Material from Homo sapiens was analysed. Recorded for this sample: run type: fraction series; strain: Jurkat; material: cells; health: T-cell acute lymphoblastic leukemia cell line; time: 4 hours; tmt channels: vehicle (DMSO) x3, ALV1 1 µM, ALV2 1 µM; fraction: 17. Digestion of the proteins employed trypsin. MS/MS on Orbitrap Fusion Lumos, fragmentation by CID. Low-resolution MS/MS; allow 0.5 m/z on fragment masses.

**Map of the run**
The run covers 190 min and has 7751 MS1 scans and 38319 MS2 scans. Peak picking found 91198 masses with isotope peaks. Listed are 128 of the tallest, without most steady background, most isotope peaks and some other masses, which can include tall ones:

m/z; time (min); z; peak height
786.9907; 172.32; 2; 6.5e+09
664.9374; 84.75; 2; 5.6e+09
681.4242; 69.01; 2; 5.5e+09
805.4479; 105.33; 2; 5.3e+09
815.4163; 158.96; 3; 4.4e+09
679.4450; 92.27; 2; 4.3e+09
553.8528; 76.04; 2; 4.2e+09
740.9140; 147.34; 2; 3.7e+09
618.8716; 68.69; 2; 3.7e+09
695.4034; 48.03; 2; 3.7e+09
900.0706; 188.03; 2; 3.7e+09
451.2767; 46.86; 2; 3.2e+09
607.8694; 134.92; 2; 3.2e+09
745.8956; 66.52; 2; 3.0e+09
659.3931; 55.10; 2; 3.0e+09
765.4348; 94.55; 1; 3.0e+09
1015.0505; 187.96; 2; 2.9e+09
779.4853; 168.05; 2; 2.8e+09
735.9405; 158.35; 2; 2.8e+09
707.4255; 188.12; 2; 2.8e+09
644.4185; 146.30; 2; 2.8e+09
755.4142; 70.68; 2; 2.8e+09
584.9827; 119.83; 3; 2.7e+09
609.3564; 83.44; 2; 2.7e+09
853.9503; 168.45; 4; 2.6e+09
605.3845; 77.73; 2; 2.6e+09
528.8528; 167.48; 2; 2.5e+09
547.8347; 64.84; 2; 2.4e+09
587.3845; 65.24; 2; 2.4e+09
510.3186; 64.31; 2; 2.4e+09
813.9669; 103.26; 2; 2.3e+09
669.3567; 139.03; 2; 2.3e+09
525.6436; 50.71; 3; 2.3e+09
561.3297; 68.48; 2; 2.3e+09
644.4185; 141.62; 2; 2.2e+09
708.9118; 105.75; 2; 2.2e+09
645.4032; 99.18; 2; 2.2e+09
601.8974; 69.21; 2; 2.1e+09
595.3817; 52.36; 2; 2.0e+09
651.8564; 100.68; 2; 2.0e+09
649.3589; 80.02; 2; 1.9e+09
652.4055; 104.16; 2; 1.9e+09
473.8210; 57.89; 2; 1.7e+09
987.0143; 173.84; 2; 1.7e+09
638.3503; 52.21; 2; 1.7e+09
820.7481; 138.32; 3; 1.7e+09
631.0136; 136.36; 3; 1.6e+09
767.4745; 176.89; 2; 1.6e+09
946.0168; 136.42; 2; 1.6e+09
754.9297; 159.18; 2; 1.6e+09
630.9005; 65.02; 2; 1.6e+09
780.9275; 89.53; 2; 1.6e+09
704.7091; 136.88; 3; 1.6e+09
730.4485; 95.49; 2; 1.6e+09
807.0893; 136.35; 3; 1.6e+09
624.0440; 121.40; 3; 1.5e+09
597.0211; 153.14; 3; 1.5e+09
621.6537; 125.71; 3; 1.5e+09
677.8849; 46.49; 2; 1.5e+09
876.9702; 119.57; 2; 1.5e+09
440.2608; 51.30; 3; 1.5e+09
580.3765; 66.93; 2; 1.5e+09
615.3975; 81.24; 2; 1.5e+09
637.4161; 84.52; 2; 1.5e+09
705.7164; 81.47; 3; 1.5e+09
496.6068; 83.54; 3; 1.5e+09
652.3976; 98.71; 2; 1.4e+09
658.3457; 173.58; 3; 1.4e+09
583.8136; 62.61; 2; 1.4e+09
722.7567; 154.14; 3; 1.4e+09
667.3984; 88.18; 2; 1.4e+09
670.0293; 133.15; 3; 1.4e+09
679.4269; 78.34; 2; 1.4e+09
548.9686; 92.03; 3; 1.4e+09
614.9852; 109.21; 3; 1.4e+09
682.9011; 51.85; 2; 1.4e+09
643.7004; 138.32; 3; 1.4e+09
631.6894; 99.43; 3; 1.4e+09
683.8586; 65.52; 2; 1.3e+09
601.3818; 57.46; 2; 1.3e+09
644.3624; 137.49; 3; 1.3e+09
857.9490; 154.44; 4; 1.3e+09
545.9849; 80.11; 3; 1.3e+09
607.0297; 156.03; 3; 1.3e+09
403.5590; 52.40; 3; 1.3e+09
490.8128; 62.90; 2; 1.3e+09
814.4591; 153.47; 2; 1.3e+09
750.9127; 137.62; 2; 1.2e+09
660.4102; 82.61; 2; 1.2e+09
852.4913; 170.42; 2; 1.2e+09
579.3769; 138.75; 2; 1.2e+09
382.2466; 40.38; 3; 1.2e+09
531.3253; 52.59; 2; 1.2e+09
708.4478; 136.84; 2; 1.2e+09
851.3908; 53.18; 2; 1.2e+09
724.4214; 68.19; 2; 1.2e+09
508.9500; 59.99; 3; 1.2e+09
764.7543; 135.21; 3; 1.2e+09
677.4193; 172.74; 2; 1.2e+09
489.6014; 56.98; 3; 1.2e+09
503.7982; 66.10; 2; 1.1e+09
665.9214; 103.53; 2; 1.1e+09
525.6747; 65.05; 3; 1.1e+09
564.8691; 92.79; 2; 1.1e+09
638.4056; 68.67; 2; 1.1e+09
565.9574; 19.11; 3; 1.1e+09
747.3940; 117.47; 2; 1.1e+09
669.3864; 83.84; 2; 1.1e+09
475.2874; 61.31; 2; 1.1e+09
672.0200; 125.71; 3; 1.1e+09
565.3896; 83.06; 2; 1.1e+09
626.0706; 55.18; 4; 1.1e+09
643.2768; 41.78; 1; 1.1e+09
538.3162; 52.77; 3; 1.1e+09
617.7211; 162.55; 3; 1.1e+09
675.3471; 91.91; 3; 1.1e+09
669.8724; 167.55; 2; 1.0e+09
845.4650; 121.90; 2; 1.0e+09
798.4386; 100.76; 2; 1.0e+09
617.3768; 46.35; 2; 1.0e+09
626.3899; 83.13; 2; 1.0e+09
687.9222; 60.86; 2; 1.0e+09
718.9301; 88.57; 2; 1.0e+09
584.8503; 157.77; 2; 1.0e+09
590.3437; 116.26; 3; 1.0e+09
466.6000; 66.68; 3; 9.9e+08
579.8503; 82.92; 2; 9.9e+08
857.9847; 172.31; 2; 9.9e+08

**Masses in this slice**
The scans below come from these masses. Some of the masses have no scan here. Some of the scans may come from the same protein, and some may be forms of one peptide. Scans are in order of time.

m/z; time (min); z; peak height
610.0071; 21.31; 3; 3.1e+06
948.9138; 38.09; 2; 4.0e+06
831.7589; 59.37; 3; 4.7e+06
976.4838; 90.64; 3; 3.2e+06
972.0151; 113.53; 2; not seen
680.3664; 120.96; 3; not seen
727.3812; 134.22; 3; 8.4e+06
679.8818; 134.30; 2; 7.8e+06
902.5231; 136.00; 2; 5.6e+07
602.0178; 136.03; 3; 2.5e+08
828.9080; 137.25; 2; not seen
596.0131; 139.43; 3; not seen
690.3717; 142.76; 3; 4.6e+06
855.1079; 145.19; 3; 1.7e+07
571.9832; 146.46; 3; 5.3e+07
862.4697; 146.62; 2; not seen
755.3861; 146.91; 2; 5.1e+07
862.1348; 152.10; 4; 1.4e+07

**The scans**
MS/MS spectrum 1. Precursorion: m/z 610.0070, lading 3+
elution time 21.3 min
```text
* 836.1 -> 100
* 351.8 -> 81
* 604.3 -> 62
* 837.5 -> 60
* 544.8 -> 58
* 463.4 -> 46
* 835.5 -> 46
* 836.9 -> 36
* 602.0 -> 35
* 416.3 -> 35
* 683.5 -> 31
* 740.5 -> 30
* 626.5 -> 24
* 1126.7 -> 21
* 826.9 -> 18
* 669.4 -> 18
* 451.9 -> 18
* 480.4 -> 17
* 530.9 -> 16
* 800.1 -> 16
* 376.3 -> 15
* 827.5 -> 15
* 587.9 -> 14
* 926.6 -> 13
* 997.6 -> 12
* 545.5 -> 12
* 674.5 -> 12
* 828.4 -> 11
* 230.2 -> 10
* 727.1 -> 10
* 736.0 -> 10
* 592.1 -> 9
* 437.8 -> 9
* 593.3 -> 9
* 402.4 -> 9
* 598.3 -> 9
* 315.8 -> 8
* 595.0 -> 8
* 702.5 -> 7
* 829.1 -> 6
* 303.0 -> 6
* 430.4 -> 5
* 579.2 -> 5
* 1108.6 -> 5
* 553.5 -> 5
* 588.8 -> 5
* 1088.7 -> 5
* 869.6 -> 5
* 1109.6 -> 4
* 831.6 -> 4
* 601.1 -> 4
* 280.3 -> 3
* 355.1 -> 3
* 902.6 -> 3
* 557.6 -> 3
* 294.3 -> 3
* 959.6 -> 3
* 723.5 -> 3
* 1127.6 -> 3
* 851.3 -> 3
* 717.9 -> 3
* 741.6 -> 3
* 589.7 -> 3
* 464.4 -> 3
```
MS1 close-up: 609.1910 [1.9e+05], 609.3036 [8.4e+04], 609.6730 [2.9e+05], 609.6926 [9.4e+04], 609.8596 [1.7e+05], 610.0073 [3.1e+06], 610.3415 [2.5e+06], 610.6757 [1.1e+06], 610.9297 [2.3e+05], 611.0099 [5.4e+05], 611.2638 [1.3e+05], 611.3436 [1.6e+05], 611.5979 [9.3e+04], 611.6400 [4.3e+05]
Potential peptides:
* [TMT6plex]-K[TMT6plex]DEAGENYSK[TMT6plex] (near certain, 99%)
From: Spermatid perinuclear RNA-binding protein (STRBP, Q96SI9)
Ions assigned: [(351.8, "b2++"), (604.3, "p-H2O+++"), (544.8, "b6++"), (463.4, "y2"), (602.0, "b7++"), (416.3, "b3++"), (683.5, "b8++"), (740.5, "y4"), (626.5, "y3"), (1126.7, "y8"), (451.9, "b4++"), (480.4, "b5++"), (376.3, "y1"), (926.6, "y6"), (997.6, "y7"), (674.5, "a2 or b8-H2O++"), (727.1, "b9++"), (702.5, "b2"), (1088.7, "b6"), (869.6, "y5"), (831.6, "b3"), (902.6, "b4"), (294.3, "b1++"), (959.6, "b5"), (723.5, "y4-NH3"), (1127.6, "y8 iso1"), (717.9, "b9-H2O++"), (741.6, "y4 iso1"), (464.4, "y2 iso1")]

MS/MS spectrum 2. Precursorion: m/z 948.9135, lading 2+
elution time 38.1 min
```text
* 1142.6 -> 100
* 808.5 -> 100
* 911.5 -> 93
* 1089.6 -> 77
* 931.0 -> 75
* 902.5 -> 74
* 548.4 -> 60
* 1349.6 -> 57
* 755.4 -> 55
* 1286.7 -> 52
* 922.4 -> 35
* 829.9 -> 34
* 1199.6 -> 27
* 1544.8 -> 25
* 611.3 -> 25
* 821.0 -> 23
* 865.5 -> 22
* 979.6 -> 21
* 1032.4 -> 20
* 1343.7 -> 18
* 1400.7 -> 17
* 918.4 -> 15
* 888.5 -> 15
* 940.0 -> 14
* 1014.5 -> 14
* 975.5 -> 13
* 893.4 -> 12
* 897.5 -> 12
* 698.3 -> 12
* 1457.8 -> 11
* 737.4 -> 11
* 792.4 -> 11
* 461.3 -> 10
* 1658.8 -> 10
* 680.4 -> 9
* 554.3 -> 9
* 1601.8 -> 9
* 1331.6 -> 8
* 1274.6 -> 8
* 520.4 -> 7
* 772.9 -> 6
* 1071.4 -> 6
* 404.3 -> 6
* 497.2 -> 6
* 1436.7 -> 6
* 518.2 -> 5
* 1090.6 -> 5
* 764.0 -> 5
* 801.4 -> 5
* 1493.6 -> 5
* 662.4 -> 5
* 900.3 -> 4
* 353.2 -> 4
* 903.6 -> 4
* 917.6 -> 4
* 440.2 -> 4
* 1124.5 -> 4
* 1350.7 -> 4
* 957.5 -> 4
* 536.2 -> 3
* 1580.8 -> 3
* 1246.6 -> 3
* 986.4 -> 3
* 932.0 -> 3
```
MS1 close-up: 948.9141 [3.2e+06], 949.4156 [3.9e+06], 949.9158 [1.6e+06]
Potential peptides:
* [TMT6plex]-SSGSPYGGGYGSGGGSGGYG (near certain, 99%)
From: Heterogeneous nuclear ribonucleoprotein A3 (HNRNPA3, P51991)
Ions assigned: [(1142.6, "b10"), (808.5, "b6"), (1089.6, "y14"), (548.4, "b4"), (1349.6, "y16"), (755.4, "y10"), (1286.7, "b12"), (922.4, "b8"), (1199.6, "b11"), (1544.8, "b16"), (611.3, "y8"), (865.5, "b7"), (979.6, "b9"), (1032.4, "y13"), (1343.7, "b13"), (1400.7, "b14"), (918.4, "y11"), (940.0, "p-H2O++"), (1014.5, "y13-H2O"), (975.5, "y12"), (698.3, "y9"), (1457.8, "b15"), (737.4, "y10-H2O"), (461.3, "b3"), (1658.8, "b18"), (680.4, "y9-H2O"), (554.3, "y7"), (1601.8, "b17"), (1331.6, "y16-H2O"), (520.4, "a4"), (1071.4, "y14-H2O"), (404.3, "b2"), (497.2, "y6"), (1436.7, "y17"), (1090.6, "y14 iso1"), (1493.6, "y18"), (900.3, "y11-H2O"), (353.2, "y4"), (440.2, "y5"), (1124.5, "b10-H2O"), (1350.7, "y16 iso1"), (957.5, "y12-H2O"), (536.2, "y7-H2O"), (1580.8, "y19")]

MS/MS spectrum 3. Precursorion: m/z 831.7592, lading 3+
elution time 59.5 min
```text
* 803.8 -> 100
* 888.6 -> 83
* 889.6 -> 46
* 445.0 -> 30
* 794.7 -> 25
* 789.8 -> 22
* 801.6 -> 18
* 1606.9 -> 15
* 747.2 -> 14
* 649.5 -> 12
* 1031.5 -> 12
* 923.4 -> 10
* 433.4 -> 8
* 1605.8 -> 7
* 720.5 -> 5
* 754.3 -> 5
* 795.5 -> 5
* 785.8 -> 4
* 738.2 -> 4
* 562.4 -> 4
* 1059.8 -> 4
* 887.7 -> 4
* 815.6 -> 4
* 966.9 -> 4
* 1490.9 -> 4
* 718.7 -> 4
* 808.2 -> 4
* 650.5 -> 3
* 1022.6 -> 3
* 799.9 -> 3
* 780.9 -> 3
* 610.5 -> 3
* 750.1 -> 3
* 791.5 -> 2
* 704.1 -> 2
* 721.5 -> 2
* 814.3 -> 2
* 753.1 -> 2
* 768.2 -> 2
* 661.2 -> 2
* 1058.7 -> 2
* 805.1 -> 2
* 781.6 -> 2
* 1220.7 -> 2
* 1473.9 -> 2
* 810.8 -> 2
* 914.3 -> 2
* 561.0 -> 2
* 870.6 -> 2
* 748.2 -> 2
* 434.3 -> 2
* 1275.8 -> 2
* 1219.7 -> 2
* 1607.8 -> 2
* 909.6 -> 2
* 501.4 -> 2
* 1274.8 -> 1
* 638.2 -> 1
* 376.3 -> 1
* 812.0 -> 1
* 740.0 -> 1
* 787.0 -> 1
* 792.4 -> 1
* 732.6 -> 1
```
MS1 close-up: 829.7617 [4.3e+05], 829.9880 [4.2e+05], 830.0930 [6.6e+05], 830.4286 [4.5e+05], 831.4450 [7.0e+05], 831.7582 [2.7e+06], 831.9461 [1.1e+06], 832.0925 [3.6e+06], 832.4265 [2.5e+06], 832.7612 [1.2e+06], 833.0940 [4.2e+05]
Potential peptides:
* AQRPTATYC[Carbamidomethyl]AVTDGIPAASEGK[TMT6plex] (near certain, 99%)
From: Mitochondrial mRNA pseudouridine synthase RPUSD3 (RPUSD3, Q6P087)
Ions assigned: [(803.8, "b15++"), (888.6, "y7"), (445.0, "y7++"), (794.7, "b15-H2O++ or y14-NH3++"), (747.2, "b14++"), (649.5, "y4"), (923.4, "b18++"), (433.4, "y2"), (1605.8, "b15"), (720.5, "y5"), (562.4, "y3"), (1059.8, "b21++"), (887.7, "b17++"), (718.7, "b13++"), (808.2, "y21+++"), (650.5, "y4 iso1"), (610.5, "b11++"), (791.5, "y6"), (721.5, "y5 iso1"), (1058.7, "y9"), (434.3, "y2 iso1"), (1219.7, "b11"), (1274.8, "y11"), (376.3, "y1"), (792.4, "y6 iso1")]

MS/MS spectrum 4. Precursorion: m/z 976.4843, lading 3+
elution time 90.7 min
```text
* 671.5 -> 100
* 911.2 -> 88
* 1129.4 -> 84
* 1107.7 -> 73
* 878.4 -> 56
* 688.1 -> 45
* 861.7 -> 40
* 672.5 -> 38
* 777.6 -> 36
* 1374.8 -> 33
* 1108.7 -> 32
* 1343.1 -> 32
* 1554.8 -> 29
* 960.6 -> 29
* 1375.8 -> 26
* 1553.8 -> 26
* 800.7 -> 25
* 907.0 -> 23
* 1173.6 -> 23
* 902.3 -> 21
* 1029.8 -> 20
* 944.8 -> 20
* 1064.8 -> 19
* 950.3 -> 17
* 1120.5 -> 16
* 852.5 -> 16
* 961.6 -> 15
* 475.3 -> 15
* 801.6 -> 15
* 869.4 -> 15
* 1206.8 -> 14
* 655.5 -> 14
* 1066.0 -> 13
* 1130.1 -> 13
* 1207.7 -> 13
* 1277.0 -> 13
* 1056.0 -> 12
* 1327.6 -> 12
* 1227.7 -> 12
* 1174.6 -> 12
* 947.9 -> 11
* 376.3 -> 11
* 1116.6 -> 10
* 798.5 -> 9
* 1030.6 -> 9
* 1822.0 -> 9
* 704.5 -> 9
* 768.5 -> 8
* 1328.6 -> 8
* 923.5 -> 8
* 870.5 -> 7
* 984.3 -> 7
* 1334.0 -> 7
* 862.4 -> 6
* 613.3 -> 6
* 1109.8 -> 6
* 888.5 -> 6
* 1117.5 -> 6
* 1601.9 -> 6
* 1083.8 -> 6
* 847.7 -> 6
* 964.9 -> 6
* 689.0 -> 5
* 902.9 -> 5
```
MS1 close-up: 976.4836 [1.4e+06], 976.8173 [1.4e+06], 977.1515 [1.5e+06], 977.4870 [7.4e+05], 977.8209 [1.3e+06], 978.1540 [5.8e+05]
Potential peptides:
* SRPNASGGAAC[Carbamidomethyl]SGPGPEPAVFC[Carbamidomethyl]EPVVK[TMT6plex] (near certain, 99%)
From: 2',5'-phosphodiesterase 12 (PDE12, Q6L8Q7)
Ions assigned: [(671.5, "y4"), (911.2, "b20++"), (1129.4, "b23++"), (1107.7, "y7"), (878.4, "y14++"), (688.1, "y10++"), (861.7, "b19++"), (672.5, "y4 iso1"), (777.6, "b17++"), (1374.8, "y10"), (1108.7, "y7 iso1"), (1343.1, "y25++"), (1554.8, "b17 iso1"), (960.6, "y6"), (1375.8, "y10 iso1"), (1553.8, "b17"), (800.7, "y5"), (907.0, "y15++"), (1173.6, "b13"), (1064.8, "b22++"), (950.3, "y16++"), (852.5, "b19-H2O++ or b10-NH3"), (961.6, "y6 iso1"), (475.3, "y2"), (801.6, "y5 iso1"), (869.4, "b10"), (1206.8, "y8"), (655.5, "b15-H2O++"), (1207.7, "y8 iso1"), (1277.0, "b26++"), (1327.6, "b15"), (1174.6, "b13 iso1"), (947.9, "y26+++"), (376.3, "y1"), (1116.6, "b12"), (798.5, "b9"), (768.5, "b17-H2O++"), (1328.6, "b15 iso1"), (870.5, "b10 iso1"), (613.3, "b6"), (1117.5, "b12 iso1")]

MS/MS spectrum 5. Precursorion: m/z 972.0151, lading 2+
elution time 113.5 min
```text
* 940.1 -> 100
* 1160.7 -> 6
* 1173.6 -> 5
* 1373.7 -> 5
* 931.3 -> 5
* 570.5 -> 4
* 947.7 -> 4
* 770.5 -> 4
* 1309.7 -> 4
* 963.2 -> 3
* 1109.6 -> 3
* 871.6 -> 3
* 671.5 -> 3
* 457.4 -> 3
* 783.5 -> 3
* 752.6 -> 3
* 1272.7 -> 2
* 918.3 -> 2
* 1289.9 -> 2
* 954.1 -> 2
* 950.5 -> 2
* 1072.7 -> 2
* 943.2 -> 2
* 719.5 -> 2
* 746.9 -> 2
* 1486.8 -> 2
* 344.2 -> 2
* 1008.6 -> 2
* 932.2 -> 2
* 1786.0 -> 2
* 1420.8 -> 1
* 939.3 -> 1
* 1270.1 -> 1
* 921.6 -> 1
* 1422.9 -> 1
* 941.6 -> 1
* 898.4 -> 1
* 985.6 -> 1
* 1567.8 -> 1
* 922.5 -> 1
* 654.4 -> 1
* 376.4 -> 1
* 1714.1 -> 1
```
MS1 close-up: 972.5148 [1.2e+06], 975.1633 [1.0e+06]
Potential peptides:
* [TMT6plex]-NLLTVTSSDEMM[Oxidation]K[TMT6plex] (very likely, 85%)
* [TMT6plex]-NLLTVTSSDEM[Oxidation]MK[TMT6plex] (long shot, 10%)
Localization is not certain.
From: DNA-dependent protein kinase catalytic subunit (PRKDC, P78527)
Ions assigned for the leading candidate: [(1160.7, "b9"), (1173.6, "y8"), (1373.7, "y10"), (570.5, "b3"), (770.5, "b5"), (963.2, "p-H2O++"), (871.6, "b6"), (671.5, "b4"), (457.4, "b2"), (783.5, "y4"), (752.6, "b5-H2O"), (1289.9, "b10"), (1420.8, "b11"), (941.6, "b7-NH3"), (376.4, "y1")]

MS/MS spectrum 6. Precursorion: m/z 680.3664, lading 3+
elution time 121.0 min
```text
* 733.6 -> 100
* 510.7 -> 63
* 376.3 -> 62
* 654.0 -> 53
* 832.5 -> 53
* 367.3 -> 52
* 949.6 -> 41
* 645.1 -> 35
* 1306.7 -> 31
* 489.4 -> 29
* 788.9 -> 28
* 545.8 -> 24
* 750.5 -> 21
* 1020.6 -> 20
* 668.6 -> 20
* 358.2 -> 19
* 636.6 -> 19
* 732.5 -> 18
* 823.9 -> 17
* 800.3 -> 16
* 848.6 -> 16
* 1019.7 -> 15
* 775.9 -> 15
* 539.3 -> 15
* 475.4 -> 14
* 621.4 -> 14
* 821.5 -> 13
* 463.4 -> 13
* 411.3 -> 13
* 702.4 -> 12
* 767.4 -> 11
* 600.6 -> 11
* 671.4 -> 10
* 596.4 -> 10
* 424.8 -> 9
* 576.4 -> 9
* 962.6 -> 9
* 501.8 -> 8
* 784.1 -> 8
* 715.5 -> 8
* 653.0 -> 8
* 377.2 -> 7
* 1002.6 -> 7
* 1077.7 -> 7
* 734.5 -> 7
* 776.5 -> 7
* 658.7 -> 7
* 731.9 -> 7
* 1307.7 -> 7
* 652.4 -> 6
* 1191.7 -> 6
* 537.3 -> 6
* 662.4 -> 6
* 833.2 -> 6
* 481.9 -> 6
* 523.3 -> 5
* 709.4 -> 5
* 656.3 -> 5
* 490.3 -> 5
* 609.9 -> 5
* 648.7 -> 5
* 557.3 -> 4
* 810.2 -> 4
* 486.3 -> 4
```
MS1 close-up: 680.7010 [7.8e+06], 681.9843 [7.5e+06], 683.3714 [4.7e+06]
Potential peptides:
* [TMT6plex]-EYVEAQAGNDPFLK[TMT6plex] (near certain, 99%)
From: Guanine nucleotide-binding protein G(I)/G(S)/G(O) subunit gamma-T2 (GNGT2, O14610)
Ions assigned: [(733.6, "y4"), (510.7, "y7++ or b7++"), (376.3, "y1"), (654.0, "b10++"), (832.5, "b13++"), (367.3, "y4++"), (949.6, "b6"), (645.1, "b10-H2O++ or y10++"), (1306.7, "b10"), (489.4, "y2"), (545.8, "y8++"), (750.5, "b4"), (1020.6, "b7"), (636.6, "y3"), (732.5, "b4-H2O"), (848.6, "y5"), (1019.7, "y7"), (775.9, "b12++"), (539.3, "b8++"), (475.4, "b6++"), (621.4, "b3"), (821.5, "b5"), (411.3, "b5++"), (702.4, "b11++"), (596.4, "b9++"), (424.8, "y5++"), (962.6, "y6"), (715.5, "y4-H2O"), (377.2, "y1 iso1"), (1077.7, "b8"), (734.5, "y4 iso1"), (1307.7, "b10 iso1"), (1191.7, "b9"), (481.9, "y6++"), (490.3, "y2 iso1"), (609.9, "y9++")]

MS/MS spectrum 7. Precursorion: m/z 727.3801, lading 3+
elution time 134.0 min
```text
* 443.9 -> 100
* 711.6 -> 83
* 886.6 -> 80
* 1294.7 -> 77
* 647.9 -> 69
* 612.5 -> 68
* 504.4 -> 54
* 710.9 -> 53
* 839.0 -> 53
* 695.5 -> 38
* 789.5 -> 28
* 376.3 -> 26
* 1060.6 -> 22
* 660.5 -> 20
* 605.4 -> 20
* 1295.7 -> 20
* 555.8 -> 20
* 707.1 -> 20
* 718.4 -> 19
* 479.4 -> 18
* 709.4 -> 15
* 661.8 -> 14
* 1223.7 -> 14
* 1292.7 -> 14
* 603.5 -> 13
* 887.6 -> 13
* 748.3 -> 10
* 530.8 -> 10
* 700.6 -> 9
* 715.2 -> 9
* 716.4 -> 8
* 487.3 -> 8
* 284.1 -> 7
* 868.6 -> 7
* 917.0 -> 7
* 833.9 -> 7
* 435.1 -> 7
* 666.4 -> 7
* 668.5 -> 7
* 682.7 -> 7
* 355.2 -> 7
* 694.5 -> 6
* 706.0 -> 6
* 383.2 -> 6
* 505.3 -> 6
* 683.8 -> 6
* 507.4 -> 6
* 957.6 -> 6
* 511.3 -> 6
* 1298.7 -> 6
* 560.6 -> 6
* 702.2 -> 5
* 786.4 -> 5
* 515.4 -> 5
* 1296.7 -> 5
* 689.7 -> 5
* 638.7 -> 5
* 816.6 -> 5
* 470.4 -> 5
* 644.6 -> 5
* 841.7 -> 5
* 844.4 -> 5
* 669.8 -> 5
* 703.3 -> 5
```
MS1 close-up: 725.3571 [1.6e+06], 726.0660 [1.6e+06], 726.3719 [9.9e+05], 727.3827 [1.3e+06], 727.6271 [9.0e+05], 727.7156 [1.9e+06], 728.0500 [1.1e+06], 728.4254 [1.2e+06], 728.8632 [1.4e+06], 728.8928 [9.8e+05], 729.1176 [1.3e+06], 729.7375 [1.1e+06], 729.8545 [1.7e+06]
Potential peptides:
* [TMT6plex]-WVSDVDEYAPEGVQK[TMT6plex] (near certain, 99%)
From: Ras-related protein Rab-15 (RAB15, P59190)
Ions assigned: [(443.9, "y6++"), (886.6, "y6"), (1294.7, "b9"), (647.9, "b9++"), (612.5, "b8++"), (504.4, "y2"), (839.0, "b13++"), (789.5, "y5"), (376.3, "y1"), (1060.6, "b7"), (660.5, "y4"), (1295.7, "b9 iso1"), (479.4, "y7++"), (1223.7, "b8"), (603.5, "y3"), (887.6, "y6 iso1"), (530.8, "b7++"), (868.6, "y6-H2O"), (505.3, "y2 iso1"), (957.6, "y7"), (515.4, "b2"), (816.6, "b5"), (470.4, "y7-H2O++")]

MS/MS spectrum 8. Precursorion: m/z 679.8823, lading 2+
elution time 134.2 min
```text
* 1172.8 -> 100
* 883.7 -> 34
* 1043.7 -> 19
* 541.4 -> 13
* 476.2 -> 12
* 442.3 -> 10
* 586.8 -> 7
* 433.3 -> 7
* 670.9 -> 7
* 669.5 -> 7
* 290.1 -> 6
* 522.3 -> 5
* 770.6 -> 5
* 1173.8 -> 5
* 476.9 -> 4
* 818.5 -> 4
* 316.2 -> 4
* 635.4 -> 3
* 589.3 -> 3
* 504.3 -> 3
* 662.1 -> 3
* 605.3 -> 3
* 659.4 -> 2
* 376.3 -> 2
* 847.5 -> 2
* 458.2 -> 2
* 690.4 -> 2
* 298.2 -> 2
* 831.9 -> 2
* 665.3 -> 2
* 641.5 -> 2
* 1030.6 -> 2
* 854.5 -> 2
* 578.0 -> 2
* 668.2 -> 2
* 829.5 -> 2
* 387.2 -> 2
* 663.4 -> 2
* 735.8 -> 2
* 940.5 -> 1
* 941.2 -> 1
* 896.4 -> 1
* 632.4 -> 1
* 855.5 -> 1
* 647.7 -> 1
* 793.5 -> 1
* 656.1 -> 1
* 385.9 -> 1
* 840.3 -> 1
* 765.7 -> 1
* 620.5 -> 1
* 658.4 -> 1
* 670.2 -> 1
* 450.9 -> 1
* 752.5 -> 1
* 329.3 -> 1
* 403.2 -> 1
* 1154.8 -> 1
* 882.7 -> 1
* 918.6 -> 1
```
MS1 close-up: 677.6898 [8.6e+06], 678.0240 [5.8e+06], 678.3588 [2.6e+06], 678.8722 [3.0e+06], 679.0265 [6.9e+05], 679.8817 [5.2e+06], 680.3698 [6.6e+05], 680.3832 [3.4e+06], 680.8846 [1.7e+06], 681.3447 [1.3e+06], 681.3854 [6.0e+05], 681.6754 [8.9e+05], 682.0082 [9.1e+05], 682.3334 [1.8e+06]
Potential peptides:
* [TMT6plex]-VLVQTLC[Carbamidomethyl]EPA (near certain, 99%)
From: DNA-dependent protein kinase catalytic subunit (PRKDC, P78527)
Ions assigned: [(1172.8, "b8"), (883.7, "b6"), (1043.7, "b7"), (541.4, "b3"), (476.2, "y4"), (442.3, "b2"), (670.9, "p-H2O++"), (669.5, "b4"), (770.6, "b5"), (1173.8, "b8 iso1"), (818.5, "y7"), (316.2, "y3"), (589.3, "y5"), (458.2, "y4-H2O"), (690.4, "y6")]

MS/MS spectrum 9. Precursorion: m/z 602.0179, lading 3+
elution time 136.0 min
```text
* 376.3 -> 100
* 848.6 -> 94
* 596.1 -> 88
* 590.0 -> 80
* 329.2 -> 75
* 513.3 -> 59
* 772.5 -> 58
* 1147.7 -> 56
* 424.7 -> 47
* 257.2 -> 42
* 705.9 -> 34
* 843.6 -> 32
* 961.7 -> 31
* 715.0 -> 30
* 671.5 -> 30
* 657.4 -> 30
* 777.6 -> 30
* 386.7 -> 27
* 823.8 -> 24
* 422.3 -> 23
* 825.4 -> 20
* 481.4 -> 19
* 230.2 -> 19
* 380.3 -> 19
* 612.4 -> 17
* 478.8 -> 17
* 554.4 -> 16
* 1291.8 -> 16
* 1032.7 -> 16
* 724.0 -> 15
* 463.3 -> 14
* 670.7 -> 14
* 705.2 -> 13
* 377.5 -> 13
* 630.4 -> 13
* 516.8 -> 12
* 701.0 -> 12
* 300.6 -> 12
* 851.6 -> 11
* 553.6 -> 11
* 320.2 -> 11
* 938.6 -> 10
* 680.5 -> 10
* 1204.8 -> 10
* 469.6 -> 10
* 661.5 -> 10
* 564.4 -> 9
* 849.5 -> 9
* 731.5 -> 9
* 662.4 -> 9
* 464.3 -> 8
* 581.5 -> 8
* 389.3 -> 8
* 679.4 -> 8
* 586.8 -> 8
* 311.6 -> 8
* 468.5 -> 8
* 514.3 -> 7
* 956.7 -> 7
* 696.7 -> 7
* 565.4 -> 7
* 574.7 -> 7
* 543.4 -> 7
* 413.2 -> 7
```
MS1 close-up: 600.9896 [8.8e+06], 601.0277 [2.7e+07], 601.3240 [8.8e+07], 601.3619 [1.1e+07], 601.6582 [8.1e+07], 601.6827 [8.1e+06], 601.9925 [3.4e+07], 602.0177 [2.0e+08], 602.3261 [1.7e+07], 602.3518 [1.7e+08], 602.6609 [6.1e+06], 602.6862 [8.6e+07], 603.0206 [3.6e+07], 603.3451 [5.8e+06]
Potential peptides:
* [TMT6plex]-LSLSFALADGSHK[TMT6plex] (near certain, 99%)
From: 2',5'-phosphodiesterase 12 (PDE12, Q6L8Q7)
Ions assigned: [(376.3, "y1"), (848.6, "b6"), (596.1, "p-H2O+++"), (329.2, "y4++"), (513.3, "y2"), (772.5, "y5"), (1147.7, "b9"), (424.7, "b6++"), (257.2, "y2++"), (705.9, "b12-H2O++"), (843.6, "y6"), (961.7, "b7"), (715.0, "b12++"), (657.4, "y4"), (777.6, "b5"), (422.3, "y6++"), (481.4, "b7++"), (612.4, "b4-H2O"), (478.8, "y7++"), (1291.8, "b11"), (1032.7, "b8"), (377.5, "y1 iso1"), (630.4, "b4"), (516.8, "b8++"), (938.6, "y7-H2O"), (1204.8, "b10"), (849.5, "b6 iso1"), (731.5, "y12++"), (389.3, "b5++"), (956.7, "y7"), (574.7, "b9++"), (543.4, "b3")]

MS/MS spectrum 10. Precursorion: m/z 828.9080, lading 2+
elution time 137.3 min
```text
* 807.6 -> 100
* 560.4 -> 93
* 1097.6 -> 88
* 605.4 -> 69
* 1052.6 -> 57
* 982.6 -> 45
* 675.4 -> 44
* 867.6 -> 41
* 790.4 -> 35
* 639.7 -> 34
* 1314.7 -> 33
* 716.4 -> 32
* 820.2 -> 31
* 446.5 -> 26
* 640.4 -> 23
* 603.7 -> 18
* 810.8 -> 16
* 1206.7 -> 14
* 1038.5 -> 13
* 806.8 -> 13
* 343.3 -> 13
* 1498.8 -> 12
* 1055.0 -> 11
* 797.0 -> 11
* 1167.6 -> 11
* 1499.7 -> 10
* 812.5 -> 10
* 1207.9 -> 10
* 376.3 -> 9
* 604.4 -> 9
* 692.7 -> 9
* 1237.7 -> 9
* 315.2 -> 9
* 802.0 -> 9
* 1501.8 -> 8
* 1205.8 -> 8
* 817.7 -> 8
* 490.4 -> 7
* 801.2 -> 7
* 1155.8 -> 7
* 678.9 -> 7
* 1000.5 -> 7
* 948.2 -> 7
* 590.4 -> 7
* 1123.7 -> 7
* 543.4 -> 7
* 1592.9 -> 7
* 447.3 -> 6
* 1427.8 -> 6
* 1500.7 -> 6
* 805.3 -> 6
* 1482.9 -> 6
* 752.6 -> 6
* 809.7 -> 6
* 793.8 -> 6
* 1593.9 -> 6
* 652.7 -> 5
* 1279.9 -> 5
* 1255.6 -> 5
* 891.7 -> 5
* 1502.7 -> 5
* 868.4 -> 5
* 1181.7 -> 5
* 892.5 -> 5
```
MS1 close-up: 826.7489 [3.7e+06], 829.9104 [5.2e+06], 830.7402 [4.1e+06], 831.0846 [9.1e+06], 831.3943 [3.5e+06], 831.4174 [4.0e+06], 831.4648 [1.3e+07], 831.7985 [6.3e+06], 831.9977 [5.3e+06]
Potential peptides:
* [TMT6plex]-IFDFDDDGTLNR (near certain, 99%)
From: Calcium and integrin-binding protein 1 (CIB1, Q99828)
Ions assigned: [(560.4, "y5"), (1097.6, "b7"), (605.4, "b3"), (1052.6, "y9"), (982.6, "b6"), (675.4, "y6"), (867.6, "b5"), (790.4, "y7"), (1314.7, "y11"), (820.2, "p-H2O++"), (343.3, "b1"), (1167.6, "y10"), (1237.7, "b9-H2O"), (315.2, "a1"), (490.4, "b2"), (543.4, "y5-NH3"), (1482.9, "b11"), (752.6, "b4"), (1255.6, "b9"), (868.4, "b5 iso1")]

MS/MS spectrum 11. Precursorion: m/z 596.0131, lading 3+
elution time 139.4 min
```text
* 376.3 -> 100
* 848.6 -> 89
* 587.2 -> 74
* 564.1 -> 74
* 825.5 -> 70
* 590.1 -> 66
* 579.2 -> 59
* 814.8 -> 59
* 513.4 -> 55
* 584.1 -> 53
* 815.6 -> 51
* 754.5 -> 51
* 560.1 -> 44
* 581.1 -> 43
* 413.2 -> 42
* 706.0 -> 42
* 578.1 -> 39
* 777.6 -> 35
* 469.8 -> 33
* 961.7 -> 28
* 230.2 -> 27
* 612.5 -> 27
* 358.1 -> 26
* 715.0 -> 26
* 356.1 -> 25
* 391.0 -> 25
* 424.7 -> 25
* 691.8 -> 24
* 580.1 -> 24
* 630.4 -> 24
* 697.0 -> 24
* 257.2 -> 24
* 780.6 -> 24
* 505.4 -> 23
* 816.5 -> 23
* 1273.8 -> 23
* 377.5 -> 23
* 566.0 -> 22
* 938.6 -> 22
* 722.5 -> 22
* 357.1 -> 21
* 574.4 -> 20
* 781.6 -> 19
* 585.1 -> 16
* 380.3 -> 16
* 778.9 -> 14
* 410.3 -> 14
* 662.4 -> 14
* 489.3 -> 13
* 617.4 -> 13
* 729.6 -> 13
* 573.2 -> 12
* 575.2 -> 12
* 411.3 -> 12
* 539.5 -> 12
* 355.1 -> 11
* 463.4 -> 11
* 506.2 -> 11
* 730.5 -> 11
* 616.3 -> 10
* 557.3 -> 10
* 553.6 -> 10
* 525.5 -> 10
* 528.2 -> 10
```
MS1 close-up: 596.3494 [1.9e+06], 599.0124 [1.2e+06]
Against scan 9, this peptide measures about 18.01 Da lighter. Shared peaks include that scan's b5, b6, b6++, b7, b9++, y1, y2 and y2++. Shifted by that mass, divided by the ion's charge: that scan's b11 to 1273.8, b12++ to 706.0, y5 to 754.5, y6 to 825.5, y6++ to 413.2.
Potential peptides:
* [TMT6plex]-LSLSFALADGS[Dehydrated]HK[TMT6plex] (likely, 65%)
* [TMT6plex]-LSLSFALAD[Dehydrated]GSHK[TMT6plex] (long shot, 20%)
* other (long shot, 15%)
Localization is not certain.
From: 2',5'-phosphodiesterase 12 (PDE12, Q6L8Q7)
Ions assigned for the leading candidate: [(376.3, "y1"), (848.6, "b6"), (825.5, "y6"), (590.1, "p-H2O+++"), (579.2, "y9++"), (513.4, "y2"), (754.5, "y5"), (413.2, "y6++"), (706.0, "b12++"), (777.6, "b5"), (469.8, "y7++"), (961.7, "b7"), (612.5, "b4-H2O"), (424.7, "b6++"), (630.4, "b4"), (697.0, "b12-H2O++"), (257.2, "y2++"), (505.4, "y8++"), (1273.8, "b11"), (377.5, "y1 iso1"), (938.6, "y7"), (722.5, "y12++"), (574.4, "b9++")]

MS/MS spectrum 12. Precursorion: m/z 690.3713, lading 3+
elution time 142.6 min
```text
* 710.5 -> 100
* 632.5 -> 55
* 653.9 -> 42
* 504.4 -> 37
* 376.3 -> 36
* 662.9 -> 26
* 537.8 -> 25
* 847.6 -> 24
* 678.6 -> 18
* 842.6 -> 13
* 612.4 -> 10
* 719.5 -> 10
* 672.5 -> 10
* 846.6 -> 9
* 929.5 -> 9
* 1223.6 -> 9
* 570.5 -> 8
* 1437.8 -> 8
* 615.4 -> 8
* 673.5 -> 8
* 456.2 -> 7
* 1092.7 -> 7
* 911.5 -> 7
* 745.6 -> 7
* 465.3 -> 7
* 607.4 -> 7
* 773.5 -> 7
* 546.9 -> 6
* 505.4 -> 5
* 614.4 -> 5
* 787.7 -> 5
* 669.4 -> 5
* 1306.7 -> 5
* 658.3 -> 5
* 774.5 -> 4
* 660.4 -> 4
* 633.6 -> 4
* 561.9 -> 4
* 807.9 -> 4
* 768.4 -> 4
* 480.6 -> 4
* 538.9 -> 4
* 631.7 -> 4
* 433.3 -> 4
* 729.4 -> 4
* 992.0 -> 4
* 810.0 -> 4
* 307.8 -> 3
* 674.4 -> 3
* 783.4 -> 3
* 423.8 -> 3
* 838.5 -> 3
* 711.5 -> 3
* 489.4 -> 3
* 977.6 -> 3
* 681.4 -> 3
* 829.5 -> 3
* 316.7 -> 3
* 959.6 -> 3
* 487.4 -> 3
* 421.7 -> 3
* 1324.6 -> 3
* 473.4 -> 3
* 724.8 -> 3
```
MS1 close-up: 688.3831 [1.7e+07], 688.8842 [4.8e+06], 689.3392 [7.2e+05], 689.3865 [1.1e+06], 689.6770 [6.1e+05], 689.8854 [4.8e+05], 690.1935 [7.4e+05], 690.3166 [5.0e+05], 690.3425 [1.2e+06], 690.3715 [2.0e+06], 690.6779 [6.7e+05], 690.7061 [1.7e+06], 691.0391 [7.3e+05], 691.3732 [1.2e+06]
Potential peptides:
* [TMT6plex]-DPTDALSYMTIQQK[TMT6plex] (near certain, 99%)
From: Spermatid perinuclear RNA-binding protein (STRBP, Q96SI9)
Ions assigned: [(710.5, "b11-H2O++"), (632.5, "y3"), (653.9, "b10-H2O++"), (504.4, "y2"), (376.3, "y1"), (662.9, "b10++"), (537.8, "b8-H2O++"), (847.6, "b13++"), (842.6, "b6"), (612.4, "b9++"), (719.5, "b11++"), (846.6, "y5"), (929.5, "b7"), (1223.6, "b9"), (1437.8, "b11"), (615.4, "y3-NH3"), (1092.7, "b8"), (911.5, "b7-H2O"), (745.6, "y4"), (465.3, "b7++"), (546.9, "b8++"), (505.4, "y2 iso1"), (1306.7, "b10-H2O"), (658.3, "b4"), (633.6, "y3 iso1"), (561.9, "y7-H2O++"), (729.4, "b5"), (783.4, "b12++"), (423.8, "y5++"), (838.5, "b13-H2O++"), (489.4, "y6++"), (977.6, "y6"), (959.6, "y6-H2O"), (487.4, "y2-NH3"), (1324.6, "b10")]

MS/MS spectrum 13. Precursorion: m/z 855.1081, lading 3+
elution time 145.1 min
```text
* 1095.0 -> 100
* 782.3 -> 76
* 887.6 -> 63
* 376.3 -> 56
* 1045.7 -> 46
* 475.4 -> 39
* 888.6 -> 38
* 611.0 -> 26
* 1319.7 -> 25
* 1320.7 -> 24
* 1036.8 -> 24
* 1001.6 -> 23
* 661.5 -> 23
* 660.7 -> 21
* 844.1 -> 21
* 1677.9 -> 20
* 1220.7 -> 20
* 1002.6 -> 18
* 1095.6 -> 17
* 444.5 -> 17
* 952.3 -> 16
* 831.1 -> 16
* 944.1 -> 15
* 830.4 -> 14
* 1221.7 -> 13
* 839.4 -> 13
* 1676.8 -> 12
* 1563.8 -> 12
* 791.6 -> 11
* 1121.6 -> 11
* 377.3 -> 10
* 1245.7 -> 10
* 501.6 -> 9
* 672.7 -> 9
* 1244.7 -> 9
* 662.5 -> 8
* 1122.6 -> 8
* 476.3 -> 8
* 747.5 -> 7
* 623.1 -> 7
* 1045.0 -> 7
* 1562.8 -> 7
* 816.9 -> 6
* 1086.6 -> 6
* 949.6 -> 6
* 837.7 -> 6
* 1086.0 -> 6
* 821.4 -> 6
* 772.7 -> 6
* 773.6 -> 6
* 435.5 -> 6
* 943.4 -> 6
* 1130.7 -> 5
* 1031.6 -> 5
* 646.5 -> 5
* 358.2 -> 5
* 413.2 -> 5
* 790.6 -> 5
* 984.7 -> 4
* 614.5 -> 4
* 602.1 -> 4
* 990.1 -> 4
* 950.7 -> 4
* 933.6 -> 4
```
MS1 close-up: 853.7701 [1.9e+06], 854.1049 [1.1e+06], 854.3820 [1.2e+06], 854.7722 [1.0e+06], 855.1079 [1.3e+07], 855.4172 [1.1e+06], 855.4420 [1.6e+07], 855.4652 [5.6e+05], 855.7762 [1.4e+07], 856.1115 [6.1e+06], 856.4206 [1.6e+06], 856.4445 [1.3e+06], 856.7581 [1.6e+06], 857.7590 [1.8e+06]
Potential peptides:
* [TMT6plex]-EWTTTTGDVVNENPEWVK[TMT6plex] (near certain, 99%)
From: Soluble calcium-activated nucleotidase 1 (CANT1, Q8WVQ1)
Ions assigned: [(1095.0, "b17++"), (782.3, "b12++"), (887.6, "y5 or b14++"), (376.3, "y1"), (475.4, "y2"), (611.0, "b9++"), (1319.7, "b10"), (1320.7, "b10 iso1"), (1001.6, "y6"), (661.5, "y3"), (660.7, "b10++"), (1220.7, "b9"), (1002.6, "y6 iso1"), (444.5, "y5++"), (952.3, "b15++"), (1221.7, "b9 iso1"), (839.4, "b13++"), (1676.8, "b13"), (1121.6, "b8"), (377.3, "y1 iso1"), (501.6, "y6++"), (672.7, "y9++"), (1244.7, "y8"), (662.5, "y3 iso1"), (1122.6, "b8 iso1"), (476.3, "y2 iso1"), (747.5, "b4"), (623.1, "y8++"), (1045.0, "b16++"), (1562.8, "b12"), (949.6, "b6"), (1130.7, "y7"), (646.5, "b3"), (790.6, "y4"), (984.7, "y6-NH3"), (602.1, "b9-H2O++")]

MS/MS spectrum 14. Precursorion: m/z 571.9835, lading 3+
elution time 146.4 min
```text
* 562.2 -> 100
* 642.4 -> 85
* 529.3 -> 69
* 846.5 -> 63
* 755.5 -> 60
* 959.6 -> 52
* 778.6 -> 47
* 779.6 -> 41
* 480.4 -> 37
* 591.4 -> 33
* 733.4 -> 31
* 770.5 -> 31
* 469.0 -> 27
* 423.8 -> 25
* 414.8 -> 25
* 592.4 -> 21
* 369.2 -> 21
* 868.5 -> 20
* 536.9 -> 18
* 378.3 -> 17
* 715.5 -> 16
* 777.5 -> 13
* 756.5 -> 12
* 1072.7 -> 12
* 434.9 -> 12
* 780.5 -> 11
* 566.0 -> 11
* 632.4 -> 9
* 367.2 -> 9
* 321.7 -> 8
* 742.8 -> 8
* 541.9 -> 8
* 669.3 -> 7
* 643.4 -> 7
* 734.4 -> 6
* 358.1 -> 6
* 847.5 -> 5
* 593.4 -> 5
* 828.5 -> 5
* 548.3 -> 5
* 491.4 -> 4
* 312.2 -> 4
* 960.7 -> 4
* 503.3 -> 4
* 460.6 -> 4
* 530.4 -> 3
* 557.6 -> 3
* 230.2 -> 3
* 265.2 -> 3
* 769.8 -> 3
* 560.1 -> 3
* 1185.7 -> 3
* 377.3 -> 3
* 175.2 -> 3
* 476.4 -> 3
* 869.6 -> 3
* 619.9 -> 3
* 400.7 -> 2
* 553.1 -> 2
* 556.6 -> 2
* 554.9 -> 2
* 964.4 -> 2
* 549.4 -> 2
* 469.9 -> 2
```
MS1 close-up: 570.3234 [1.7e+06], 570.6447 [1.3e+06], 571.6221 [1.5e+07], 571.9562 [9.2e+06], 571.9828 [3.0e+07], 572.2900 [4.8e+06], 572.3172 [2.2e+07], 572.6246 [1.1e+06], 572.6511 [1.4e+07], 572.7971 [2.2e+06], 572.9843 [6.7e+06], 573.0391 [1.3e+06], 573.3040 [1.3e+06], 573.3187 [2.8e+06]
Potential peptides:
* [TMT6plex]-C[Carbamidomethyl]LETLLILC[Carbamidomethyl]GHR (near certain, 99%)
From: GEM-interacting protein (GMIP, Q9P107)
Ions assigned: [(642.4, "y5"), (529.3, "y4"), (846.5, "b5"), (755.5, "y6"), (959.6, "b6"), (480.4, "b6++"), (733.4, "b4"), (770.5, "b11++"), (423.8, "b5++"), (369.2, "y3"), (868.5, "y7"), (536.9, "b7++"), (378.3, "y6++"), (715.5, "b4-H2O"), (756.5, "y6 iso1"), (1072.7, "b7"), (434.9, "y7++"), (566.0, "p-H2O+++"), (632.4, "b3"), (367.2, "b4++"), (321.7, "y5++"), (541.9, "y9++"), (643.4, "y5 iso1"), (734.4, "b4 iso1"), (847.5, "b5 iso1"), (828.5, "b5-H2O"), (491.4, "y8++"), (312.2, "y2"), (960.7, "b6 iso1"), (503.3, "b2"), (530.4, "y4 iso1"), (265.2, "y4++"), (1185.7, "b8"), (175.2, "y1"), (869.6, "y7 iso1")]

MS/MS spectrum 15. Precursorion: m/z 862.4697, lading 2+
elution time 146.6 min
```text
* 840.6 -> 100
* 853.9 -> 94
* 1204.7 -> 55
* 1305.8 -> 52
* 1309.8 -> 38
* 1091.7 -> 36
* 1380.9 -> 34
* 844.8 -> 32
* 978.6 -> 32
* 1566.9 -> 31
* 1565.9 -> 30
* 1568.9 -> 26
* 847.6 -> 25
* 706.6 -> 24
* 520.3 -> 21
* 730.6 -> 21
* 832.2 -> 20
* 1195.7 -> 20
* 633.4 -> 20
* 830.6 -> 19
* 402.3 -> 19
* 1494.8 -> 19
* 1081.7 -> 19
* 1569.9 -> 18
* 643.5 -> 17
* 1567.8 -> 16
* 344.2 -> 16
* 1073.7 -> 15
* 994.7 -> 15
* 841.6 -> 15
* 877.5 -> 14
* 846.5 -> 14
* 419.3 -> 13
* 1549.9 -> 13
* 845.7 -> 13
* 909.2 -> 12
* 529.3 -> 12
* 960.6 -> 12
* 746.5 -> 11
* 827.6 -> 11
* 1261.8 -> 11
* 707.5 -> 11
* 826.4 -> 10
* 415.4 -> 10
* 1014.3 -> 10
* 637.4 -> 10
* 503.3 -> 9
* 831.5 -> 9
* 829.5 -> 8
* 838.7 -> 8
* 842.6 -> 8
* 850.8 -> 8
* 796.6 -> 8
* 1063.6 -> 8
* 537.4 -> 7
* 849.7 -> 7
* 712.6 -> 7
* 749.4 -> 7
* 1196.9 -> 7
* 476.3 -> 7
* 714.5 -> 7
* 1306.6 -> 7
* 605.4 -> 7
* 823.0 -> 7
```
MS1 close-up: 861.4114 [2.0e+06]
Potential peptides:
* [TMT6plex]-NANNSFTIITPFR (near certain, 99%)
From: Diacylglycerol kinase eta (DGKH, Q86XP1)
Ions assigned: [(853.9, "p-H2O++"), (1204.7, "b9"), (1305.8, "b10"), (1309.8, "y11"), (1091.7, "b8"), (1380.9, "y12"), (978.6, "b7"), (847.6, "y7"), (520.3, "y4"), (730.6, "b5"), (1195.7, "y10"), (633.4, "y5"), (830.6, "y7-NH3"), (402.3, "y3-NH3"), (1081.7, "y9"), (643.5, "b4"), (344.2, "b1"), (1073.7, "b8-H2O"), (994.7, "y8"), (877.5, "b6"), (419.3, "y3"), (1549.9, "b12"), (529.3, "b3"), (960.6, "b7-H2O"), (746.5, "y6"), (415.4, "b2"), (503.3, "y4-NH3"), (831.5, "y7-NH3 iso1"), (829.5, "y7-H2O"), (712.6, "b5-H2O"), (1196.9, "y10 iso1"), (1306.6, "b10 iso1")]

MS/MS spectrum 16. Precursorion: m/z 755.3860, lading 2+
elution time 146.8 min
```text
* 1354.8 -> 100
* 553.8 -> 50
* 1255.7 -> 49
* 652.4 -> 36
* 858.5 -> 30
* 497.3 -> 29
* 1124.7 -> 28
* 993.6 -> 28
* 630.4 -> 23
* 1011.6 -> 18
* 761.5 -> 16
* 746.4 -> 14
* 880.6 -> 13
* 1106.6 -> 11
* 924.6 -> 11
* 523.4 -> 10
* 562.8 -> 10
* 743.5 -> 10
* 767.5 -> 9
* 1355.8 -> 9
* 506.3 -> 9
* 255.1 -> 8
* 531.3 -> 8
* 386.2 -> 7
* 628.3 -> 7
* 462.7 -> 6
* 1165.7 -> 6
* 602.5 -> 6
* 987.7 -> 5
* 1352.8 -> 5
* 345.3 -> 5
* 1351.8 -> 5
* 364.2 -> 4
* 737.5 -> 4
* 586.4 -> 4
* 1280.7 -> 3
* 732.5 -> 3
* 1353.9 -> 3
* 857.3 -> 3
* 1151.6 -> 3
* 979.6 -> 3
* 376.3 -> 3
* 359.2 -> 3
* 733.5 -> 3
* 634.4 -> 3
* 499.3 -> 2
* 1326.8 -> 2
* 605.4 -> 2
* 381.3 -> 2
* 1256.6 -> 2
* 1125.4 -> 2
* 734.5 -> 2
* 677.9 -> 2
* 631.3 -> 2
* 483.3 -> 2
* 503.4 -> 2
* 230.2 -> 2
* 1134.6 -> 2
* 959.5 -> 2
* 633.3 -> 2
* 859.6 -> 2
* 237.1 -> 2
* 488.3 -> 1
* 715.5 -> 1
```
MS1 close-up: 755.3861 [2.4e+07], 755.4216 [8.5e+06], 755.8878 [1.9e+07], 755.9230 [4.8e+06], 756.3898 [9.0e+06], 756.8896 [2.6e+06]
Potential peptides:
* [TMT6plex]-ETGLMYSIMVH (near certain, 99%)
From: DNA-dependent protein kinase catalytic subunit (PRKDC, P78527)
Ions assigned: [(1354.8, "b10"), (1255.7, "b9"), (497.3, "y8++"), (1124.7, "b8"), (993.6, "y8"), (630.4, "b4"), (1011.6, "b7"), (761.5, "b5"), (746.4, "p-H2O++"), (880.6, "y7"), (1106.6, "b8-H2O"), (924.6, "b6"), (743.5, "b5-H2O"), (1355.8, "b10 iso1"), (255.1, "y2"), (386.2, "y3"), (602.5, "a4"), (586.4, "y5"), (1151.6, "y10"), (359.2, "b1"), (1326.8, "a10"), (1256.6, "b9 iso1"), (631.3, "b4 iso1")]

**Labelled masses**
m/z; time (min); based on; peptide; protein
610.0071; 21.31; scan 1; [TMT6plex]-K[TMT6plex]DEAGENYSK[TMT6plex]; STRBP
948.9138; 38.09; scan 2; [TMT6plex]-SSGSPYGGGYGSGGGSGGYG; HNRNPA3
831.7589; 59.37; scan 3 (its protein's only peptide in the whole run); AQRPTATYC[Carbamidomethyl]AVTDGIPAASEGK[TMT6plex]; RPUSD3 (rests on one peptide)
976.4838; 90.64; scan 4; SRPNASGGAAC[Carbamidomethyl]SGPGPEPAVFC[Carbamidomethyl]EPVVK[TMT6plex]; PDE12
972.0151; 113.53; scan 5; [TMT6plex]-NLLTVTSSDEMM[Oxidation]K[TMT6plex] (site uncertain); PRKDC
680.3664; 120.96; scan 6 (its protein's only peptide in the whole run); [TMT6plex]-EYVEAQAGNDPFLK[TMT6plex]; GNGT2 (rests on one peptide)
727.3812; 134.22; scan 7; [TMT6plex]-WVSDVDEYAPEGVQK[TMT6plex]; RAB15
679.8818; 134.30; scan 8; [TMT6plex]-VLVQTLC[Carbamidomethyl]EPA; PRKDC
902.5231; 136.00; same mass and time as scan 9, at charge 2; [TMT6plex]-LSLSFALADGSHK[TMT6plex]; PDE12
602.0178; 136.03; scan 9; [TMT6plex]-LSLSFALADGSHK[TMT6plex]; PDE12
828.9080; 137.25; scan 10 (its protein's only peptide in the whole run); [TMT6plex]-IFDFDDDGTLNR; CIB1 (rests on one peptide)
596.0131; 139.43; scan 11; [TMT6plex]-LSLSFALADGS[Dehydrated]HK[TMT6plex] (site uncertain); PDE12
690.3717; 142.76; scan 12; [TMT6plex]-DPTDALSYMTIQQK[TMT6plex]; STRBP
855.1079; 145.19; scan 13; [TMT6plex]-EWTTTTGDVVNENPEWVK[TMT6plex]; CANT1
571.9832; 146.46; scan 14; [TMT6plex]-C[Carbamidomethyl]LETLLILC[Carbamidomethyl]GHR; GMIP
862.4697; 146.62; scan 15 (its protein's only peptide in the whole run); [TMT6plex]-NANNSFTIITPFR; DGKH (rests on one peptide)
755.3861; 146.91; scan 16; [TMT6plex]-ETGLMYSIMVH; PRKDC
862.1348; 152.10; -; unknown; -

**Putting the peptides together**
- Scans 1 and 12: 2 peptides of Spermatid perinuclear RNA-binding protein (STRBP, Q96SI9). These scans cover residues 66-75 and 290-303 of its 672 residues.
- Scans 4, 9 and 11: 2 peptides of 2',5'-phosphodiesterase 12 (PDE12, Q6L8Q7). These scans cover residues 49-61 and 98-124 of its 609 residues.
- Scans 5, 8 and 16: 3 peptides of DNA-dependent protein kinase catalytic subunit (PRKDC, P78527). These scans cover residues 869-881, 1371-1380 and 3976-3986 of its 4128 residues.